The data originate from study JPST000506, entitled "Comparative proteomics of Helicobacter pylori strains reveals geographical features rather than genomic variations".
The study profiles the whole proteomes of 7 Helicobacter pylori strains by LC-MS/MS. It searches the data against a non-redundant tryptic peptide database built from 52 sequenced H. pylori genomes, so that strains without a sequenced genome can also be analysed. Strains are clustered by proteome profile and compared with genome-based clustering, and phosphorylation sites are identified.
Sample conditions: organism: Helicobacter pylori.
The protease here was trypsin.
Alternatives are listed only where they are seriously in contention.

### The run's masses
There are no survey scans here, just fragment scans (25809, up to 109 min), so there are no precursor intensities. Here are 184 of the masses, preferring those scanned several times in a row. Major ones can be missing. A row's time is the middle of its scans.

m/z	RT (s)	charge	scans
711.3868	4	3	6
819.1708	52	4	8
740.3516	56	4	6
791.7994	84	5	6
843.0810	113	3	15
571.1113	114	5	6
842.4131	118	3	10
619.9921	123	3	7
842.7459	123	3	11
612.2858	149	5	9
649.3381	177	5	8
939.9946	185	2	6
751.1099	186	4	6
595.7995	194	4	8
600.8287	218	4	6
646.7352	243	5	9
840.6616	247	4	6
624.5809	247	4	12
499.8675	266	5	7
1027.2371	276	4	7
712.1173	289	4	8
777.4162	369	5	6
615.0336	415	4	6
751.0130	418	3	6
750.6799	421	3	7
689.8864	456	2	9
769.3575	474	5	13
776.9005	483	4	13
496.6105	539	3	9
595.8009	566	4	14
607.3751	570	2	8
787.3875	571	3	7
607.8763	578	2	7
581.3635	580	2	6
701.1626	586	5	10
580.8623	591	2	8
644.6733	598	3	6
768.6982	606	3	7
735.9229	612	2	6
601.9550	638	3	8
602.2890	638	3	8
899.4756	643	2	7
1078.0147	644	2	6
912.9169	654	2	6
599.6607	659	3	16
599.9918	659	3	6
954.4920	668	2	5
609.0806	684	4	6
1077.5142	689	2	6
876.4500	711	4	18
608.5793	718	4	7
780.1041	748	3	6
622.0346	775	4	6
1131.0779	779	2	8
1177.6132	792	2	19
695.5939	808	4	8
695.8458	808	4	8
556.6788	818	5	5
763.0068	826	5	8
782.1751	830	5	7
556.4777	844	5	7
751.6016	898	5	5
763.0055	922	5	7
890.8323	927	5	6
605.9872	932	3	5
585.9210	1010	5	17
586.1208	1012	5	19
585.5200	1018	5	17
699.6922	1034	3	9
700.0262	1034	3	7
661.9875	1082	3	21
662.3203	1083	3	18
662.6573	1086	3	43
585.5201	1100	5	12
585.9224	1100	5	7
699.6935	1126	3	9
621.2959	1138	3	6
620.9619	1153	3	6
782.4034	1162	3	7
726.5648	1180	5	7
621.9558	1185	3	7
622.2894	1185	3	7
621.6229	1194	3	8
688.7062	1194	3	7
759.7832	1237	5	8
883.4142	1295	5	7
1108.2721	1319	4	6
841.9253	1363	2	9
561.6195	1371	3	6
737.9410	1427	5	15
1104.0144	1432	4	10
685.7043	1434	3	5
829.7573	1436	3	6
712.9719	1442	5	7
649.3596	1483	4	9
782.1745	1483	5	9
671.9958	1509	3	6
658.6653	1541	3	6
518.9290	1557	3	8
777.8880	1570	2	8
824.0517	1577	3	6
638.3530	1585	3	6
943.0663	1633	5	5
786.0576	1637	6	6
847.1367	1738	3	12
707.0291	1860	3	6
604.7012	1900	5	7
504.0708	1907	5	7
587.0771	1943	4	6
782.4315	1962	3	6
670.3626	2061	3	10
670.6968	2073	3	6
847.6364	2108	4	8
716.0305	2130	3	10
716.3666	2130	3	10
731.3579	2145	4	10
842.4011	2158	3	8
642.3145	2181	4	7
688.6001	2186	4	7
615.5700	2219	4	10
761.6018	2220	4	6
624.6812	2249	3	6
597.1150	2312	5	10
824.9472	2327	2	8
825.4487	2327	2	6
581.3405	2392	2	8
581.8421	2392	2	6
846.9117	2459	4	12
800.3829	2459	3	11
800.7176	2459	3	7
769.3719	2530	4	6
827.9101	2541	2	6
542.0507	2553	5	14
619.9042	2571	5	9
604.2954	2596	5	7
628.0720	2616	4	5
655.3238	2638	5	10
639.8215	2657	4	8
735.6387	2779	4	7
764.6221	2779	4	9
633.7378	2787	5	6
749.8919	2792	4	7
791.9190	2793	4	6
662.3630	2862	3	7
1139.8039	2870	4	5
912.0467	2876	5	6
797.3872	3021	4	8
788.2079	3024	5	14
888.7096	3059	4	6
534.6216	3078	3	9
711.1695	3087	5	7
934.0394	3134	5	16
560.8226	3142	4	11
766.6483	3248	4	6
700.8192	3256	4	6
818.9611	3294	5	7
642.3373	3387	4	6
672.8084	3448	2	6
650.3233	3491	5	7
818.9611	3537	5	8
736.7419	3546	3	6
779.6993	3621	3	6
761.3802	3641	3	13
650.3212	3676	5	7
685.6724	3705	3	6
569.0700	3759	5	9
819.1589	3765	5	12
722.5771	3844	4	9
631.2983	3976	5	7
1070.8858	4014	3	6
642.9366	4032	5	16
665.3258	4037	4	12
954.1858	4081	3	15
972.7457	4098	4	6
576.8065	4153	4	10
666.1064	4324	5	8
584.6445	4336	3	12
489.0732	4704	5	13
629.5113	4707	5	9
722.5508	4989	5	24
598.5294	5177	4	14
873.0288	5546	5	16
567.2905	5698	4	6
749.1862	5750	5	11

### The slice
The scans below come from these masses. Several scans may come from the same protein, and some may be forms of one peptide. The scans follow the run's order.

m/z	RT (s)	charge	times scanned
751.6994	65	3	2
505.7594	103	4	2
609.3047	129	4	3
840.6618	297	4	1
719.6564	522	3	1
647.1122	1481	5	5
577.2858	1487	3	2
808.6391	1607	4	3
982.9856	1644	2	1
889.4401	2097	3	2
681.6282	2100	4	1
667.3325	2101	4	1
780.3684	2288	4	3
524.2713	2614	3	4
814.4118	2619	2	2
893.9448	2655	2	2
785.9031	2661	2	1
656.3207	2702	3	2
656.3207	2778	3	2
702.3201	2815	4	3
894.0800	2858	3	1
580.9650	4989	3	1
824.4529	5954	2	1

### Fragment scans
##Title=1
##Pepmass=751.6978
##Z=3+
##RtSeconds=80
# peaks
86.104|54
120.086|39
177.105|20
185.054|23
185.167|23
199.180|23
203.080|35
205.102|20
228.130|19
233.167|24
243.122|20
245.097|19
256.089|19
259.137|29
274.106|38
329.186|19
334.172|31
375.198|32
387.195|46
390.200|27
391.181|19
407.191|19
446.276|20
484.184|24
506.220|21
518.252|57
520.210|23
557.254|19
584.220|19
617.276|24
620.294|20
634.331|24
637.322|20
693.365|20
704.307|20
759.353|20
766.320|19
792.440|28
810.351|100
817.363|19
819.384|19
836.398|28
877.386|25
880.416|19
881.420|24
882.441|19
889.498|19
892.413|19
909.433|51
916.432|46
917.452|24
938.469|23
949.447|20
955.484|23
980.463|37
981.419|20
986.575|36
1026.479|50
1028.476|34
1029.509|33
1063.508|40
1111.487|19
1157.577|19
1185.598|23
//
Putative peptide: VIGIDLGTTNSAMAVYEGNEAK
Confidence: tentative
Protein: Chaperone protein DnaK (dnaK, P55994), if the peptide is right
Peak identities:
185.167,a2
329.186,y3-H2O
518.252,y5
810.351,y7
892.413,y8-NH3
909.433,y8
980.463,y9
1111.487,y10

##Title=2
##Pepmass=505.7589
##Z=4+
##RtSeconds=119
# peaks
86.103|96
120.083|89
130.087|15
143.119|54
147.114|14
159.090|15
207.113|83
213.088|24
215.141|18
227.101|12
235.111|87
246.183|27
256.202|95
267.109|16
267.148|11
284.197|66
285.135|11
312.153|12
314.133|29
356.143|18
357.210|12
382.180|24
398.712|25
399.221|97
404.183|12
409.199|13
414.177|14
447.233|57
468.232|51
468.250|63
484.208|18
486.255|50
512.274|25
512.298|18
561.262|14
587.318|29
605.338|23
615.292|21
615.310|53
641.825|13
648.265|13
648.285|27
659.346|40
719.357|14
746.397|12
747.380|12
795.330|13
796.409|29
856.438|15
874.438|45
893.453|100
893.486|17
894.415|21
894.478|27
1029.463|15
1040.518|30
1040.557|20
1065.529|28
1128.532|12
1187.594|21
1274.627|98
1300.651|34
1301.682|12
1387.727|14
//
Putative peptide: [Carbamidomethyl]-ILDSFISFFPHFHEVK
Confidence: fair
Protein: Polyamine aminopropyltransferase (speE, O25503), if the peptide is right
Peak identities:
120.083,imm(F)
130.087,y1-NH3
143.119,a1
147.114,y1
246.183,y2
256.202,a2
267.109,internal HE
284.197,b2
285.135,internal HF
357.210,y3-H2O
398.712,y6²⁺
399.221,b3
414.177,internal FHE
447.233,y7²⁺
468.250,b4-H2O
486.255,b4
512.274,y4
615.310,b5-H2O
648.285,internal PHFHE
659.346,y5
746.397,b6
796.409,y6
893.453,y7
1040.518,y8
1187.594,y9
1274.627,y10
1387.727,y11

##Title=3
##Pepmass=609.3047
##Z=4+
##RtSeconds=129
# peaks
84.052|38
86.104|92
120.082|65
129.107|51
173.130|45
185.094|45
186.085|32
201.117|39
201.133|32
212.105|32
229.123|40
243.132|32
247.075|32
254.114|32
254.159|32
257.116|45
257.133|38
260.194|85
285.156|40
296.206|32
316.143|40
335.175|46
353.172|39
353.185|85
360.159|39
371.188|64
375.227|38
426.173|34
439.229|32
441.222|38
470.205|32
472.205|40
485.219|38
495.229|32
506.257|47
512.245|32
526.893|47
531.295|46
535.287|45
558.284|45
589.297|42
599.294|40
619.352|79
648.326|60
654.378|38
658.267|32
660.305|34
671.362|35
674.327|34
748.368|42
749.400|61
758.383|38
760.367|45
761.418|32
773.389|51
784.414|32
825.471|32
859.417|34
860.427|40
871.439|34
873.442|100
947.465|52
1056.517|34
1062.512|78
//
Putative peptide: NAALSLTMSPSVSLDAQELMDIK
Confidence: good
Protein: Large ribosomal subunit protein uL1 (rplA, P56029)
Peak identities:
186.085,b2
229.123,a3
260.194,y2
353.185,b4-NH3
371.188,internal QEL
375.227,y3
439.229,b5-H2O
506.257,y4
599.294,internal PSVSLD
619.352,y5
671.362,b7
773.389,y14²⁺
784.414,b8-H2O
859.417,y7-NH3
871.439,b9-H2O
873.442,y16-H2O²⁺
947.465,y8
1056.517,b11-NH3
1062.512,y9

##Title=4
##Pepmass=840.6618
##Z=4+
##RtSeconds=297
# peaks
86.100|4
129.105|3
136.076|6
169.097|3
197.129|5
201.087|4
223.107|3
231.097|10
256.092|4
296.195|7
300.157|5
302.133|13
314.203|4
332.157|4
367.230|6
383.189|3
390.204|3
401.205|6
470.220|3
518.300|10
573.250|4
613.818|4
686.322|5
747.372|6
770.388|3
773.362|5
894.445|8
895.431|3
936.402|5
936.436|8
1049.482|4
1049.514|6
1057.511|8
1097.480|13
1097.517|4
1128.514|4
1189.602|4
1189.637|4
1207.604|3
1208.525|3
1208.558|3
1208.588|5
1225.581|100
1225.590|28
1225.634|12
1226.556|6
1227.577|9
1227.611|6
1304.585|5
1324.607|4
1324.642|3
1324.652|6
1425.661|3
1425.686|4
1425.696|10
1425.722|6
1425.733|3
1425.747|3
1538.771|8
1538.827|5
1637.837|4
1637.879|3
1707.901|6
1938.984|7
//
Putative peptide: LKEDAESYLGESVTEAVITVPAYFNDSQRK
Confidence: good
Protein: Chaperone protein DnaK (dnaK, P55994)
Peak identities:
136.076,imm(Y)
300.157,internal LGE
302.133,internal TEA
332.157,internal PAY
401.205,internal VTEA
518.300,y4
686.322,b6
747.372,y6
773.362,b7
894.445,y7
936.436,b8
1049.514,b9
1057.511,y8
1207.604,y10-H2O
1208.558,y10-NH3
1225.590,y10
1304.585,b12-H2O
1324.652,y11
1425.722,y12
1538.771,y13
1637.879,y14
1938.984,y17

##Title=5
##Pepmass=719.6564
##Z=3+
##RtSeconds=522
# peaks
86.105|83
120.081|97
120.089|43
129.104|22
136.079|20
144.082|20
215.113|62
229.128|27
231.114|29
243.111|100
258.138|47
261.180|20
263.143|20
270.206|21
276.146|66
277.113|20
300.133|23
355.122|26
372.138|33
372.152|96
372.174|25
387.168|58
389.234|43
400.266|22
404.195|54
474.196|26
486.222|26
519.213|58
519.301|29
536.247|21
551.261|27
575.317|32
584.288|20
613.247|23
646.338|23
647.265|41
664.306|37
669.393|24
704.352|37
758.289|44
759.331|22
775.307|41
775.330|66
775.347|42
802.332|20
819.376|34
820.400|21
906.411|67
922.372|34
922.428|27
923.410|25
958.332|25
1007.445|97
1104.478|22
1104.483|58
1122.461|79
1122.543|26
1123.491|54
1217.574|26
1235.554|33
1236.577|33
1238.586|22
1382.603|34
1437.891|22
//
Putative peptide: [Carbamidomethyl]-NAEFQQFLDTSDEWIEK
Confidence: fair
Protein: Beta-ketoacyl-[acyl-carrier-protein] synthase III (fabH, O24994), if the peptide is right
Peak identities:
120.081,imm(F)
215.113,a2
243.111,b2
258.138,y2-H2O
355.122,b3-NH3
372.152,b3
389.234,y3
519.213,b4
575.317,y4
647.265,b5
704.352,y5
758.289,b6-NH3
775.330,b6
819.376,y6
906.411,y7
1007.445,y8
1104.483,y9-H2O
1122.461,y9
1217.574,y10-H2O
1235.554,y10

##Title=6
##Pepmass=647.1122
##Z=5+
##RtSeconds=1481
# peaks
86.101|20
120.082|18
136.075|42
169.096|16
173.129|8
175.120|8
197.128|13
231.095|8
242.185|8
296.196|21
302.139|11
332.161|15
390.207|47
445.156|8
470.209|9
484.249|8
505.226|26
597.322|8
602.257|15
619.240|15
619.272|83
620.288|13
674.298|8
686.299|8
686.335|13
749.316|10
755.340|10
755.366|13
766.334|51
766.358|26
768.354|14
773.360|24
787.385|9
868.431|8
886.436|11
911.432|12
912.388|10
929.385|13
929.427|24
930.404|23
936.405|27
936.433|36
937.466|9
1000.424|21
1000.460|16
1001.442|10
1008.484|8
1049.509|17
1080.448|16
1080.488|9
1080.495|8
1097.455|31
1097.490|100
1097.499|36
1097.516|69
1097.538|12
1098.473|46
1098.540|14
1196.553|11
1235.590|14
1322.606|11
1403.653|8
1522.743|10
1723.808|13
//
Relative to scan 4, this peptide measures about 128.09 Da lighter. The peaks in common include scan 4's b6, b7, b8 and b9. Moved by the same mass: scan 4's y4 to 390.207 (y3 here), y6 to 619.272 (y5 here), y7 to 766.358 (y6 here), y8 to 929.427 (y7 here), y10 to 1097.499 (y9 here).
Putative peptide: LKEDAESYLGESVTEAVITVPAYFNDSQR
Confidence: firm
Protein: Chaperone protein DnaK (dnaK, P55994)
Peak identities:
120.082,imm(F)
136.075,imm(Y)
169.096,internal PA
175.120,y1
197.128,internal VP
231.095,internal TE
242.185,b2
332.161,internal PAY
390.207,y3
445.156,internal EDAE
602.257,y5-NH3
619.272,y5
686.335,b6
749.316,y6-NH3
755.366,b7-H2O
766.358,y6
773.360,b7
911.432,b17²⁺
912.388,y7-NH3
929.427,y7
936.433,b8
1000.460,y8
1049.509,b9
1080.488,y9-NH3
1097.499,y9
1196.553,y10
1235.590,b11
1322.606,b12
1403.653,b13-H2O
1522.743,b14

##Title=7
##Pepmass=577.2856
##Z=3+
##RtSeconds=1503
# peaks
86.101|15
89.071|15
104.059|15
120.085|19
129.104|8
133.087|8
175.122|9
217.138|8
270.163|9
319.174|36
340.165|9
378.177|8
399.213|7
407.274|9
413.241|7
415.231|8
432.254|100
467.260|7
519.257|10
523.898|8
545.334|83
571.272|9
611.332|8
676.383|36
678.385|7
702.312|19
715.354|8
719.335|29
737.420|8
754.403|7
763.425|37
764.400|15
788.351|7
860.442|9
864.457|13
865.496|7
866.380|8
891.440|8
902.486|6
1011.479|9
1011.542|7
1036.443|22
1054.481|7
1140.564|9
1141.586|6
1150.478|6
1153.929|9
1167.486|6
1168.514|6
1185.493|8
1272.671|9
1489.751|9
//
Putative peptide: FGSNLAEFTSMLIGSR
Confidence: firm
Protein: beta-lactamase (F7209_03825, A0ABD6HTE3)
Peak identities:
175.122,y1
319.174,y3
415.231,y4-NH3
432.254,y4
519.257,b5
545.334,y5
676.383,y6
702.312,b7-NH3
719.335,b7
763.425,y7
864.457,y8
1011.542,y9
1054.481,b10
1140.564,y10
1168.514,b11-NH3

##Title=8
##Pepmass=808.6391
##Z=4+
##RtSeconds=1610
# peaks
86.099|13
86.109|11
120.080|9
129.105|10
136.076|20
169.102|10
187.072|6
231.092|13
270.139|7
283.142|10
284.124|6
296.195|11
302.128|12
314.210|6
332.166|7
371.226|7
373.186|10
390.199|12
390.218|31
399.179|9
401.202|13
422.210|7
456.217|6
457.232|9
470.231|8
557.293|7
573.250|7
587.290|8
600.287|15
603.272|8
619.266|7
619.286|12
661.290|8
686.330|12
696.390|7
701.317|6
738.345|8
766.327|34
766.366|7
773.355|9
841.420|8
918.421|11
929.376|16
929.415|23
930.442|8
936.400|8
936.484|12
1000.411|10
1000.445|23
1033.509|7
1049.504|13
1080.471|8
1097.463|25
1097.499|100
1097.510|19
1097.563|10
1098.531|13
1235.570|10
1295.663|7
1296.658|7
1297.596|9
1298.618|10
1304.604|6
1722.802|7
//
Same neutral mass as scan 6, at another charge, but 2 min later. Shared peaks include that scan's b6, b7, b9, b11, y5, y7, y8 and y9.
Putative peptide: LKEDAESYLGESVTEAVITVPAYFNDSQR
Confidence: good
Protein: Chaperone protein DnaK (dnaK, P55994)
Peak identities:
86.099,imm(L/I)
120.080,imm(F)
136.076,imm(Y)
187.072,internal DA
270.139,b5-H2O²⁺
371.226,b3
373.186,y3-NH3
401.202,internal VTEA
557.293,b5
619.286,y5
686.330,b6
773.355,b7
918.421,b8-H2O
929.415,y7
1000.445,y8
1049.504,b9
1080.471,y9-NH3
1097.499,y9
1235.570,b11
1297.596,y11
1298.618,b24-NH3²⁺
1304.604,b12-H2O
1722.802,b16

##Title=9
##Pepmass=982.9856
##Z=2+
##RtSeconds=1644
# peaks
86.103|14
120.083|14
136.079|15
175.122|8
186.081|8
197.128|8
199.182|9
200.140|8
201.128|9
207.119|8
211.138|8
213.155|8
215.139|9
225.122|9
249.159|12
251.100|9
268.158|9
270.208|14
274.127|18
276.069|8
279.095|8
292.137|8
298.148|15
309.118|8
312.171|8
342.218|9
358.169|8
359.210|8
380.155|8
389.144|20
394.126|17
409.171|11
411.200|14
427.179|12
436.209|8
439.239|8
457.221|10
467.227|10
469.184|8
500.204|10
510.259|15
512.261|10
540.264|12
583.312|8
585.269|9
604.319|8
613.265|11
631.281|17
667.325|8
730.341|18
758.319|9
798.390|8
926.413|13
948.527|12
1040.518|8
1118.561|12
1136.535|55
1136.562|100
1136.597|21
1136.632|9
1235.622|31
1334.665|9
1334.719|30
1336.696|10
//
Putative peptide: ELDC[Carbamidomethyl]IVVPILGMDTSFR
Confidence: good
Protein: 5-formyltetrahydrofolate cyclo-ligase (RGC63_05340, A0AAW9K9W8)
Peak identities:
120.083,imm(F)
175.122,y1
215.139,a2
225.122,b2-H2O
510.259,y4
613.265,b5-H2O
631.281,b5
730.341,b6
1118.561,y10-H2O
1136.562,y10
1235.622,y11
1334.719,y12

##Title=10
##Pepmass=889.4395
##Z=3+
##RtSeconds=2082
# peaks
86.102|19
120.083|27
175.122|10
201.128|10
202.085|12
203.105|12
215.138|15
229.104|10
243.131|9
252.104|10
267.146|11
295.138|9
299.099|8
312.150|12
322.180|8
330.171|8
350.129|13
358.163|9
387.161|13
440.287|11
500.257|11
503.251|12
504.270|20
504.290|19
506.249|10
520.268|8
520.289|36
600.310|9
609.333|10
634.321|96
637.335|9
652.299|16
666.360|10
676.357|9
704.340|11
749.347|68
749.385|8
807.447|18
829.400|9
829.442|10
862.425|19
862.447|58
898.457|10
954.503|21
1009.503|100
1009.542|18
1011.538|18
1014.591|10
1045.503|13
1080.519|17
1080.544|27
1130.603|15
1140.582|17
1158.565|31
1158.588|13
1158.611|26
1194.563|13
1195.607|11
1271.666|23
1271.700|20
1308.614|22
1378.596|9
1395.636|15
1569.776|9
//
Putative peptide: IESLGHGLFGFISNNAFLDNPTFR
Confidence: firm
Protein: site-specific DNA-methyltransferase (adenine-specific) (DD776_07450, A0A496J5T8)
Peak identities:
120.083,imm(F)
175.122,y1
215.138,a2
243.131,b2
312.150,b3-H2O
330.171,b3
387.161,internal SNNA
503.251,y4-NH3
520.289,y4
609.333,a6
634.321,y5
637.335,b6
749.347,y6
807.447,b8
862.447,y7
954.503,b9
1009.503,y8
1011.538,b10
1080.544,y9
1130.603,a11
1140.582,b11-H2O
1158.588,b11
1271.666,b12
1308.614,y11
1569.776,b15-NH3

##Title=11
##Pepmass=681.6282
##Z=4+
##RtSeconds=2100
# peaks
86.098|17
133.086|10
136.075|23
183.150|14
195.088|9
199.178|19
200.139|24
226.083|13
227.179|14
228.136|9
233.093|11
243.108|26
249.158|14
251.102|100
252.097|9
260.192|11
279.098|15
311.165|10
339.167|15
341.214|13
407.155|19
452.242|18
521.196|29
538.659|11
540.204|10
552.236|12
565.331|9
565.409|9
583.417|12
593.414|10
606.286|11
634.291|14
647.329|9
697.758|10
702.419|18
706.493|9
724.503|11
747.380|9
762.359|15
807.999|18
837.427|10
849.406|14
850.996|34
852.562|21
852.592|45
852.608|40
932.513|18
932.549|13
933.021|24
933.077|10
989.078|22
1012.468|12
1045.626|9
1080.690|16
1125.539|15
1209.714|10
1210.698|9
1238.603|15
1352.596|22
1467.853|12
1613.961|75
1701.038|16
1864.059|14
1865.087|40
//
Putative peptide: DYQNILLYSPLGHELDIRPLILK
Confidence: firm
Protein: 5-formyltetrahydrofolate cyclo-ligase (RGC63_05340, A0AAW9K9W8)
Peak identities:
86.098,imm(L/I)
136.075,imm(Y)
195.088,internal GH
200.139,internal NI-CO
228.136,internal NI
243.108,internal QN
251.102,a2
260.192,y2
279.098,b2
407.155,b3
521.196,b4
538.659,y14³⁺
583.417,y5
606.286,a5
634.291,b5
702.419,y12²⁺
747.380,b6
850.996,y15²⁺
852.608,y7
932.549,y16²⁺
989.078,y17²⁺
1045.626,y18²⁺
1613.961,y14
1701.038,y15
1864.059,y16

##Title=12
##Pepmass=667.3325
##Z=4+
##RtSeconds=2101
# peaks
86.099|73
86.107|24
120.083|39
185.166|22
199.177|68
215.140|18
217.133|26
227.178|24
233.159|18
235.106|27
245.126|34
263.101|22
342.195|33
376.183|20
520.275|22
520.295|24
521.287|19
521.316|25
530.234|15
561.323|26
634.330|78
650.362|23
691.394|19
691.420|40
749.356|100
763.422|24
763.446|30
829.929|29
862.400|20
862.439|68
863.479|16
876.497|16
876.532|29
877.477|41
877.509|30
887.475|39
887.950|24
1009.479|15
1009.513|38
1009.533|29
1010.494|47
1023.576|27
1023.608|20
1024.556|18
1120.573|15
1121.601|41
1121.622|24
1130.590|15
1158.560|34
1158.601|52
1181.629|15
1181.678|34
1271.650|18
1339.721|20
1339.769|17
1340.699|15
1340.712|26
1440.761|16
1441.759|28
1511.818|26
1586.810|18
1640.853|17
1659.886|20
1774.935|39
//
Same neutral mass as scan 10, at another charge and at about the same time. Recurring here: scan 10's b11, y4, y5, y6, y7 and y8.
Putative peptide: IESLGHGLFGFISNNAFLDNPTFR
Confidence: good
Protein: site-specific DNA-methyltransferase (adenine-specific) (DD776_07450, A0A496J5T8)
Peak identities:
86.099,imm(L/I)
120.083,imm(F)
215.140,a2
520.295,y4
634.330,y5
749.356,y6
862.439,y7
1009.513,y8
1158.601,b11
1340.699,b13-H2O
1586.810,b15

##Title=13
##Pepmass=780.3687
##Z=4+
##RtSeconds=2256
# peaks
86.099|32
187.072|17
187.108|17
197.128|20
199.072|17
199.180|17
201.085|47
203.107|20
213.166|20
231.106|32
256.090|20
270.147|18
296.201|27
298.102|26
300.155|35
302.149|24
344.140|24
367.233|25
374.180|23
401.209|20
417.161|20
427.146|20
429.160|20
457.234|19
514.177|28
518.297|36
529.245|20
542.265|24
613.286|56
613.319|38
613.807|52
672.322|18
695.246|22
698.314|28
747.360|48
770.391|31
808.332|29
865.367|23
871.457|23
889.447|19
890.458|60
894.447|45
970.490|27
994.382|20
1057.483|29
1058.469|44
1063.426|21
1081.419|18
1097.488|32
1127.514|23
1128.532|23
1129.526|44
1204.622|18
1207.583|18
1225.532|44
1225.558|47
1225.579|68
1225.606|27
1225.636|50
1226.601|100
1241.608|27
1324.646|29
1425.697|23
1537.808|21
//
Against scan 4, this peptide measures about 241.17 Da lighter. The peaks in common include scan 4's y4, y6, y7, y10, y11 and y12. Moved by the same mass: scan 4's b9 to 808.332 (b7 here).
Putative peptide: EDAESYLGESVTEAVITVPAYFNDSQRK
Confidence: good
Protein: Chaperone protein DnaK (dnaK, P55994)
Peak identities:
86.099,imm(L/I)
298.102,b3-H2O
300.155,internal LGE
374.180,y6²⁺
427.146,b4-H2O
514.177,b5-H2O
518.297,y4
529.245,y8²⁺
613.286,y10²⁺
613.319,y16³⁺
695.246,b6
747.360,y6
808.332,b7
865.367,b8
894.447,y7
994.382,b9
1057.483,y8
1063.426,b10-H2O
1081.419,b10
1128.532,y9
1207.583,y10-H2O
1225.606,y10
1324.646,y11
1425.697,y12

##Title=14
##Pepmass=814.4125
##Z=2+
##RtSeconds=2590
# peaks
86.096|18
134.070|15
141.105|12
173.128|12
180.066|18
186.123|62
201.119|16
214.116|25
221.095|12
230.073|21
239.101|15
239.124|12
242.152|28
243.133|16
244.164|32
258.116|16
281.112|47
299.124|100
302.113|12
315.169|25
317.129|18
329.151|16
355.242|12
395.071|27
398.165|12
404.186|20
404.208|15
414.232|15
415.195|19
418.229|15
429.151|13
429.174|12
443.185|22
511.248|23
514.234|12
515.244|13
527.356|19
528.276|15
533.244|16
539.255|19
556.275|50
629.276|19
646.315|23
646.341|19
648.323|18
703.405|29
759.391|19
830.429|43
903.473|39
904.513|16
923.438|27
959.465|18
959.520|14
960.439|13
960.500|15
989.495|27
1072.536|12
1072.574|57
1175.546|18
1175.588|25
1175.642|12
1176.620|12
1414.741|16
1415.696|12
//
Putative peptide: [Carbamidomethyl]-GVDNLLEALLEC[Carbamidomethyl]PK
Confidence: fair
Protein: 4-hydroxy-tetrahydrodipicolinate reductase (dapB, A0ABD7CC77), if the peptide is right
Peak identities:
86.096,imm(L/I)
186.123,a2
214.116,b2
244.164,y2
329.151,b3
415.195,a4
443.185,b4
528.276,y9-NH3²⁺
533.244,y4
539.255,b5-NH3
556.275,b5
646.315,y5
830.429,y7
1072.574,y9
1414.741,y12

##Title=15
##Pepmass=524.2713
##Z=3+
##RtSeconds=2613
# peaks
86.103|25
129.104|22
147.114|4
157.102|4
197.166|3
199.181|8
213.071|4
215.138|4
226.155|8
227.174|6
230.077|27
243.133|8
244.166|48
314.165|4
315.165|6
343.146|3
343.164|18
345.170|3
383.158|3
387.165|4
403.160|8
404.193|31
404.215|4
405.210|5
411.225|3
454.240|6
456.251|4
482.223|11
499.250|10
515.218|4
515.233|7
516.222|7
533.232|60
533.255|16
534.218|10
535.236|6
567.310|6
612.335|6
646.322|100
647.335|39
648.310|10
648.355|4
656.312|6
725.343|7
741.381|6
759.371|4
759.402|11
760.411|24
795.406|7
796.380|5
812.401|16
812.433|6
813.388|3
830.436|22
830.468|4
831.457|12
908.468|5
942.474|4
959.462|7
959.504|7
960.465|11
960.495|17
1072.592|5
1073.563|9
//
Putative peptide: GVDNLLEALLEC[Carbamidomethyl]PK
Confidence: firm
Protein: 4-hydroxy-tetrahydrodipicolinate reductase (dapB, A0ABD7CC77)
Peak identities:
129.104,a2
147.114,y1
199.181,internal LL-CO
215.138,internal LE-CO
226.155,y2-H2O
227.174,internal LL
230.077,internal DN
243.133,internal LE
244.166,y2
343.164,internal DNL
387.165,y3-NH3
404.193,y3
482.223,b5-NH3
499.250,b5
515.233,y4-H2O
516.222,y4-NH3
533.232,y4
612.335,b6
646.322,y5
741.381,b7
759.402,y6
812.401,b8
812.433,y7-H2O
830.436,y7
908.468,b9-NH3
942.474,y8-NH3
959.504,y8
1072.592,y9

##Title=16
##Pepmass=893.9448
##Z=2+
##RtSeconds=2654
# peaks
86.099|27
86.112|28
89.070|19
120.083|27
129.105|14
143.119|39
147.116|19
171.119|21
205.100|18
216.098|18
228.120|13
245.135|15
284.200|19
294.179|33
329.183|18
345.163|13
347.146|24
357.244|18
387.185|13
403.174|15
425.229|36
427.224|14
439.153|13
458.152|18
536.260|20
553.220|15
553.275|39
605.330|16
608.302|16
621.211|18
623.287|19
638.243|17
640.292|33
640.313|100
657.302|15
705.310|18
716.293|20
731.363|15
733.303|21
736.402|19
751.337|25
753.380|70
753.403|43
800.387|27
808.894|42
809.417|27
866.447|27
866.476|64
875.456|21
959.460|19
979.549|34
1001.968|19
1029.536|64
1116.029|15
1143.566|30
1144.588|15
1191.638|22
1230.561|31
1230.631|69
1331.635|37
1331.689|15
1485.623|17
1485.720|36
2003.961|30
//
Putative peptide: GILN[Deamidated]GTSNYILSQMFK
Confidence: good
Protein: Homoserine dehydrogenase (hom, Q9ZL20)
Peak identities:
86.099,imm(L/I)
120.083,imm(F)
143.119,a2
216.098,internal SQ
284.200,b3
294.179,y2
329.183,internal LSQ
387.185,internal LN[Deamidated]GT
425.229,y3
536.260,y4-NH3
553.275,y4
623.287,y5-NH3
640.313,y5
753.403,y6
800.387,y14-NH3²⁺
808.894,y14²⁺
866.476,y7
1029.536,y8
1143.566,y9
1230.631,y10
1331.689,y11
1485.720,y13-H2O

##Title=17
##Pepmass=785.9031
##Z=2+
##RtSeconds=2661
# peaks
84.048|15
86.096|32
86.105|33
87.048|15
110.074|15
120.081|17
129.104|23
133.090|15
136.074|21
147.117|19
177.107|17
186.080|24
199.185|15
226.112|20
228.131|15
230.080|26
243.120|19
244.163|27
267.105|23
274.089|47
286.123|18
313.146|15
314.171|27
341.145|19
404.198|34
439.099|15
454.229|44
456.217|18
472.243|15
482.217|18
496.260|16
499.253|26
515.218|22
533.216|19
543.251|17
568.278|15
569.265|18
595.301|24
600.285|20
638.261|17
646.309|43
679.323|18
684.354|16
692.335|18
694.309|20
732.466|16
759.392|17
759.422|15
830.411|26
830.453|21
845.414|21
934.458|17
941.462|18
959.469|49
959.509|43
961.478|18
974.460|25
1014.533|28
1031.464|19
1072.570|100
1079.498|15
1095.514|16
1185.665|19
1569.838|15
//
Same neutral mass as scan 15, in a different charge state. Recurring here: that scan's b5, y2, y3, y6, y7 and y9.
Putative peptide: GVDNLLEALLEC[Carbamidomethyl]PK
Confidence: firm
Protein: 4-hydroxy-tetrahydrodipicolinate reductase (dapB, A0ABD7CC77)
Peak identities:
86.096,imm(L/I)
129.104,a2
244.163,y2
314.171,internal LEA
404.198,y3
482.217,b5-NH3
499.253,b5
515.218,y4-H2O
595.301,b6-NH3
759.392,y6
830.453,y7
941.462,y8-H2O
959.469,y8
1072.570,y9
1185.665,y10

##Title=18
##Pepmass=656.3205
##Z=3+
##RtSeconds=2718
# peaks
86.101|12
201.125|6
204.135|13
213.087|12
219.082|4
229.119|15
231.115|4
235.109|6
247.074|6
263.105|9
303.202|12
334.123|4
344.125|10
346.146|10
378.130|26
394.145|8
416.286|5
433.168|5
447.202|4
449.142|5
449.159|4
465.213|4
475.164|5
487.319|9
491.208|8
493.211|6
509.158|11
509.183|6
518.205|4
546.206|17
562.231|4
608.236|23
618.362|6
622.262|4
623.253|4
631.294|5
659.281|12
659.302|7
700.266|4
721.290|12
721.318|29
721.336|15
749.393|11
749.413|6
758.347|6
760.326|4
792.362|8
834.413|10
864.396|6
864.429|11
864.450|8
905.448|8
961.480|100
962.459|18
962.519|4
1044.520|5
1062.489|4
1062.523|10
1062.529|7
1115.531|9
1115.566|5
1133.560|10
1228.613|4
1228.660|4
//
Putative peptide: no reliable match

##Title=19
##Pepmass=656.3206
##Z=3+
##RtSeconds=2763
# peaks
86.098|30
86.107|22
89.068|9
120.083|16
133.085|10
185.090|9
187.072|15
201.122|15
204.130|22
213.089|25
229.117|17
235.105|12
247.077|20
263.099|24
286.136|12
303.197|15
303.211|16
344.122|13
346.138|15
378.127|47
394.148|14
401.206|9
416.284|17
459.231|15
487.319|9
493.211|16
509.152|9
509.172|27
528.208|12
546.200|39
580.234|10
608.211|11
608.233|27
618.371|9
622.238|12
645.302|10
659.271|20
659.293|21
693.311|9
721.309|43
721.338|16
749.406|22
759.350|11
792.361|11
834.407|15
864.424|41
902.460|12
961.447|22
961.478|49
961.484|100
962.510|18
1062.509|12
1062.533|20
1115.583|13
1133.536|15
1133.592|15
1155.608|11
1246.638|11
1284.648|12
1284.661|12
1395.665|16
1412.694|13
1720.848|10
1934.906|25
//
Putative peptide: unknown

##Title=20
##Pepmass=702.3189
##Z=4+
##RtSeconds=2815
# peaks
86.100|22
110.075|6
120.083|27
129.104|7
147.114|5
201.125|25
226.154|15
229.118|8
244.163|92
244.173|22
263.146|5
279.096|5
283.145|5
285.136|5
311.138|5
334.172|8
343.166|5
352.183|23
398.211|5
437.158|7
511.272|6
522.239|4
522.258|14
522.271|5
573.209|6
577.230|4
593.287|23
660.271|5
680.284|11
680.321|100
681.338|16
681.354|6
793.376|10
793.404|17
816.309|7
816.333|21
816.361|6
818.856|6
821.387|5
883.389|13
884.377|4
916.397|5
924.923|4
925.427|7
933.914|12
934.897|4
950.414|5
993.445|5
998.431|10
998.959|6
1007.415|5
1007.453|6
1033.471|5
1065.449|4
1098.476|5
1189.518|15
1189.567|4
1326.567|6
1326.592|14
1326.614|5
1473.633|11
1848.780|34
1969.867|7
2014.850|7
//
Putative peptide: DLNDDKDPYLHFYETFLSAYDPK
Confidence: firm
Protein: site-specific DNA-methyltransferase (adenine-specific) (DD776_07450, A0A496J5T8)
Peak identities:
120.083,imm(F)
147.114,y1
201.125,a2
226.154,y2-H2O
229.118,b2
244.163,y2
279.096,internal YD
283.145,internal FY-CO
285.136,internal HF
311.138,internal FY
343.166,b3
522.258,y4
573.209,b5
593.287,y5
680.321,y6
793.404,y7
816.333,b7
818.856,b13²⁺
883.389,b14²⁺
924.923,b15-H2O²⁺
925.427,b15-H2O²⁺ isotope
933.914,b15²⁺
998.431,b16-H2O²⁺
1007.453,b16²⁺
1189.518,b10
1326.592,b11
1848.780,b15-H2O

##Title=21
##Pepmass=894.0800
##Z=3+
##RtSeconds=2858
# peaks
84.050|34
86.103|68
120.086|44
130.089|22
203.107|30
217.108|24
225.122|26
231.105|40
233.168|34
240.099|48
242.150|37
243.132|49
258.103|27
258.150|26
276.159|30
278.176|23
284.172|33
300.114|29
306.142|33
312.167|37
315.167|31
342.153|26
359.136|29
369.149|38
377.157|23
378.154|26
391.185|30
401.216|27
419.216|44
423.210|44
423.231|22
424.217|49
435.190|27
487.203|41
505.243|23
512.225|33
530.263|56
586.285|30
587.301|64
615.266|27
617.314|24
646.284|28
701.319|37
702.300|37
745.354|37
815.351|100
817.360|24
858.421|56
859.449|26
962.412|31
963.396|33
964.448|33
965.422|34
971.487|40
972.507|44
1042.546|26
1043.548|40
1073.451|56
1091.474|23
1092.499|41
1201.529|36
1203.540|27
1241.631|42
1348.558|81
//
Putative peptide: LQSAFLENLSQTEQQFDDYFEK
Confidence: good
Protein: Uncharacterized protein (AM496_02475, A0ABD4B6M5)
Peak identities:
203.107,y3-H2O²⁺
225.122,b2-NH3
242.150,b2
276.159,y2
315.167,internal NLS
342.153,y5-H2O²⁺
423.231,y3
530.263,b5-NH3
586.285,y4
701.319,y5
963.396,y7
1073.451,y8-H2O
1091.474,y8
1201.529,y9-H2O
1348.558,y10

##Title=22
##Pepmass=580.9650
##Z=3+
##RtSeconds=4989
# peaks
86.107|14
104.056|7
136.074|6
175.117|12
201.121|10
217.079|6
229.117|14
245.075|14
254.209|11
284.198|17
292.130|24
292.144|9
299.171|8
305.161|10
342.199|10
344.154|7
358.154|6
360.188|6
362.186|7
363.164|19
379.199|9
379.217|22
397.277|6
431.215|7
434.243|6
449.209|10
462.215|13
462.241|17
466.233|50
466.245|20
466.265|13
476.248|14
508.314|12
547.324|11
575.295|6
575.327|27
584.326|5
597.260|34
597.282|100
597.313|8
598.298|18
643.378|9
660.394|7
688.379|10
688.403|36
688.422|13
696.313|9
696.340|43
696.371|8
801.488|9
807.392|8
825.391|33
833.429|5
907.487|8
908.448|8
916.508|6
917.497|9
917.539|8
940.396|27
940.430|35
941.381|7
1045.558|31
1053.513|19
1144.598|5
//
Putative peptide: YQAVLILDEVMSGFR
Confidence: firm
Protein: Glutamate-1-semialdehyde 2,1-aminomutase (hemL, P56115)
Peak identities:
136.074,imm(Y)
175.117,y1
229.117,internal LD
284.198,internal AVL
292.130,b2
299.171,internal QAV
305.161,y2-NH3
362.186,y3-NH3
363.164,b3
434.243,a4
449.209,y4-NH3
462.241,b4
466.245,y4
547.324,a5
575.295,precursor-NH3³⁺
575.327,b5
597.282,y5
688.403,b6
696.340,y6
801.488,b7
807.392,y7-H2O
825.391,y7
916.508,b8
940.430,y8
1045.558,b9
1053.513,y9

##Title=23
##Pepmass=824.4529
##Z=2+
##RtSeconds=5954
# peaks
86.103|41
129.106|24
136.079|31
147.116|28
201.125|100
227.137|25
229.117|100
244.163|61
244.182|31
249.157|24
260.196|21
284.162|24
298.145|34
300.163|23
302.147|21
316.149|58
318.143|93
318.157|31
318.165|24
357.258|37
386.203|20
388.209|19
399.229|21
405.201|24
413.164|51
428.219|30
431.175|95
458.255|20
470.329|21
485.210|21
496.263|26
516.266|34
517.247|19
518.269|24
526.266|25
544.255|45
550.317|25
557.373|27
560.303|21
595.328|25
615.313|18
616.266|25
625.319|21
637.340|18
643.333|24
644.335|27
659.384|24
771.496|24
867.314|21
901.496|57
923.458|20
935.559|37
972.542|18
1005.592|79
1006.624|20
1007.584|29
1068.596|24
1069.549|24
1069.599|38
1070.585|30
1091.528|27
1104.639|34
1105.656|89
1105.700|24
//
Putative peptide: DLSDIVAYLTSILPK
Confidence: firm
Protein: Cytochrome C (C2842_07985, A0A1Q2S621)
Peak identities:
201.125,a2
227.137,y2-NH3
229.117,b2
244.163,y2
298.145,b3-H2O
316.149,b3
413.164,b4-H2O
431.175,b4
470.329,y4
516.266,a5
544.255,b5
557.373,y5
625.319,b6-H2O
643.333,b6
771.496,y7
1005.592,y9
1104.639,y10

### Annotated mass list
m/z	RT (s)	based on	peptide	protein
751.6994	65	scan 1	VIGIDLGTTNSAMAVYEGNEAK (uncertain)	dnaK, if the peptide is right
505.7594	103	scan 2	[Carbamidomethyl]-ILDSFISFFPHFHEVK (uncertain)	speE, if the peptide is right
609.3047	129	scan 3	NAALSLTMSPSVSLDAQELMDIK	rplA
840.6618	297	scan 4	LKEDAESYLGESVTEAVITVPAYFNDSQRK	dnaK
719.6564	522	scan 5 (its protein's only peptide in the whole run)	[Carbamidomethyl]-NAEFQQFLDTSDEWIEK (uncertain)	fabH, if the peptide is right (rests on one peptide)
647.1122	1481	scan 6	LKEDAESYLGESVTEAVITVPAYFNDSQR	dnaK
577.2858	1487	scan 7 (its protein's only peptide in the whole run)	FGSNLAEFTSMLIGSR	beta-lactamase (A0ABD6HTE3) (rests on one peptide)
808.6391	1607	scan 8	LKEDAESYLGESVTEAVITVPAYFNDSQR	dnaK
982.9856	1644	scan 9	ELDC[Carbamidomethyl]IVVPILGMDTSFR	5-formyltetrahydrofolate cyclo-ligase (A0AAW9K9W8)
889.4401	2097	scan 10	IESLGHGLFGFISNNAFLDNPTFR	site-specific DNA-methyltransferase (adenine-specific) (A0A496J5T8)
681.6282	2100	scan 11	DYQNILLYSPLGHELDIRPLILK	5-formyltetrahydrofolate cyclo-ligase (A0AAW9K9W8)
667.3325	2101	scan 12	IESLGHGLFGFISNNAFLDNPTFR	site-specific DNA-methyltransferase (adenine-specific) (A0A496J5T8)
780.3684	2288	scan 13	EDAESYLGESVTEAVITVPAYFNDSQRK	dnaK
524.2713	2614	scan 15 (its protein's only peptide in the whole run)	GVDNLLEALLEC[Carbamidomethyl]PK	dapB (rests on one peptide)
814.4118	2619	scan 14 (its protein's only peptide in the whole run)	[Carbamidomethyl]-GVDNLLEALLEC[Carbamidomethyl]PK (uncertain)	dapB, if the peptide is right (rests on one peptide)
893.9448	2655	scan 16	GILN[Deamidated]GTSNYILSQMFK	hom
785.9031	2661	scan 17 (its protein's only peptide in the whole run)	GVDNLLEALLEC[Carbamidomethyl]PK	dapB (rests on one peptide)
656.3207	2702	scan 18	no label	-
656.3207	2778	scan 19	no label	-
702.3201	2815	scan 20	DLNDDKDPYLHFYETFLSAYDPK	site-specific DNA-methyltransferase (adenine-specific) (A0A496J5T8)
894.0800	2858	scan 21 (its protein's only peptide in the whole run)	LQSAFLENLSQTEQQFDDYFEK	Uncharacterized protein (A0ABD4B6M5) (rests on one peptide)
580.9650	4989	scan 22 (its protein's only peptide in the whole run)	YQAVLILDEVMSGFR	hemL (rests on one peptide)
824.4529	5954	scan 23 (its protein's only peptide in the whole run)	DLSDIVAYLTSILPK	Cytochrome C (A0A1Q2S621) (rests on one peptide)

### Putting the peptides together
- Scans 4, 6, 8 and 13: 3 peptides of Chaperone protein DnaK (dnaK, P55994). These scans cover residues 122-151 of its 620 residues. Scan 1 may belong here too.
- Scans 9 and 11: 2 peptides of 5-formyltetrahydrofolate cyclo-ligase (RGC63_05340, A0AAW9K9W8). These scans cover residues 36-58 and 110-126 of its 224 residues.
- Scans 10, 12 and 20: 2 peptides of site-specific DNA-methyltransferase (adenine-specific) (DD776_07450, A0A496J5T8). These scans cover residues 289-311 and 580-603 of its 1200 residues.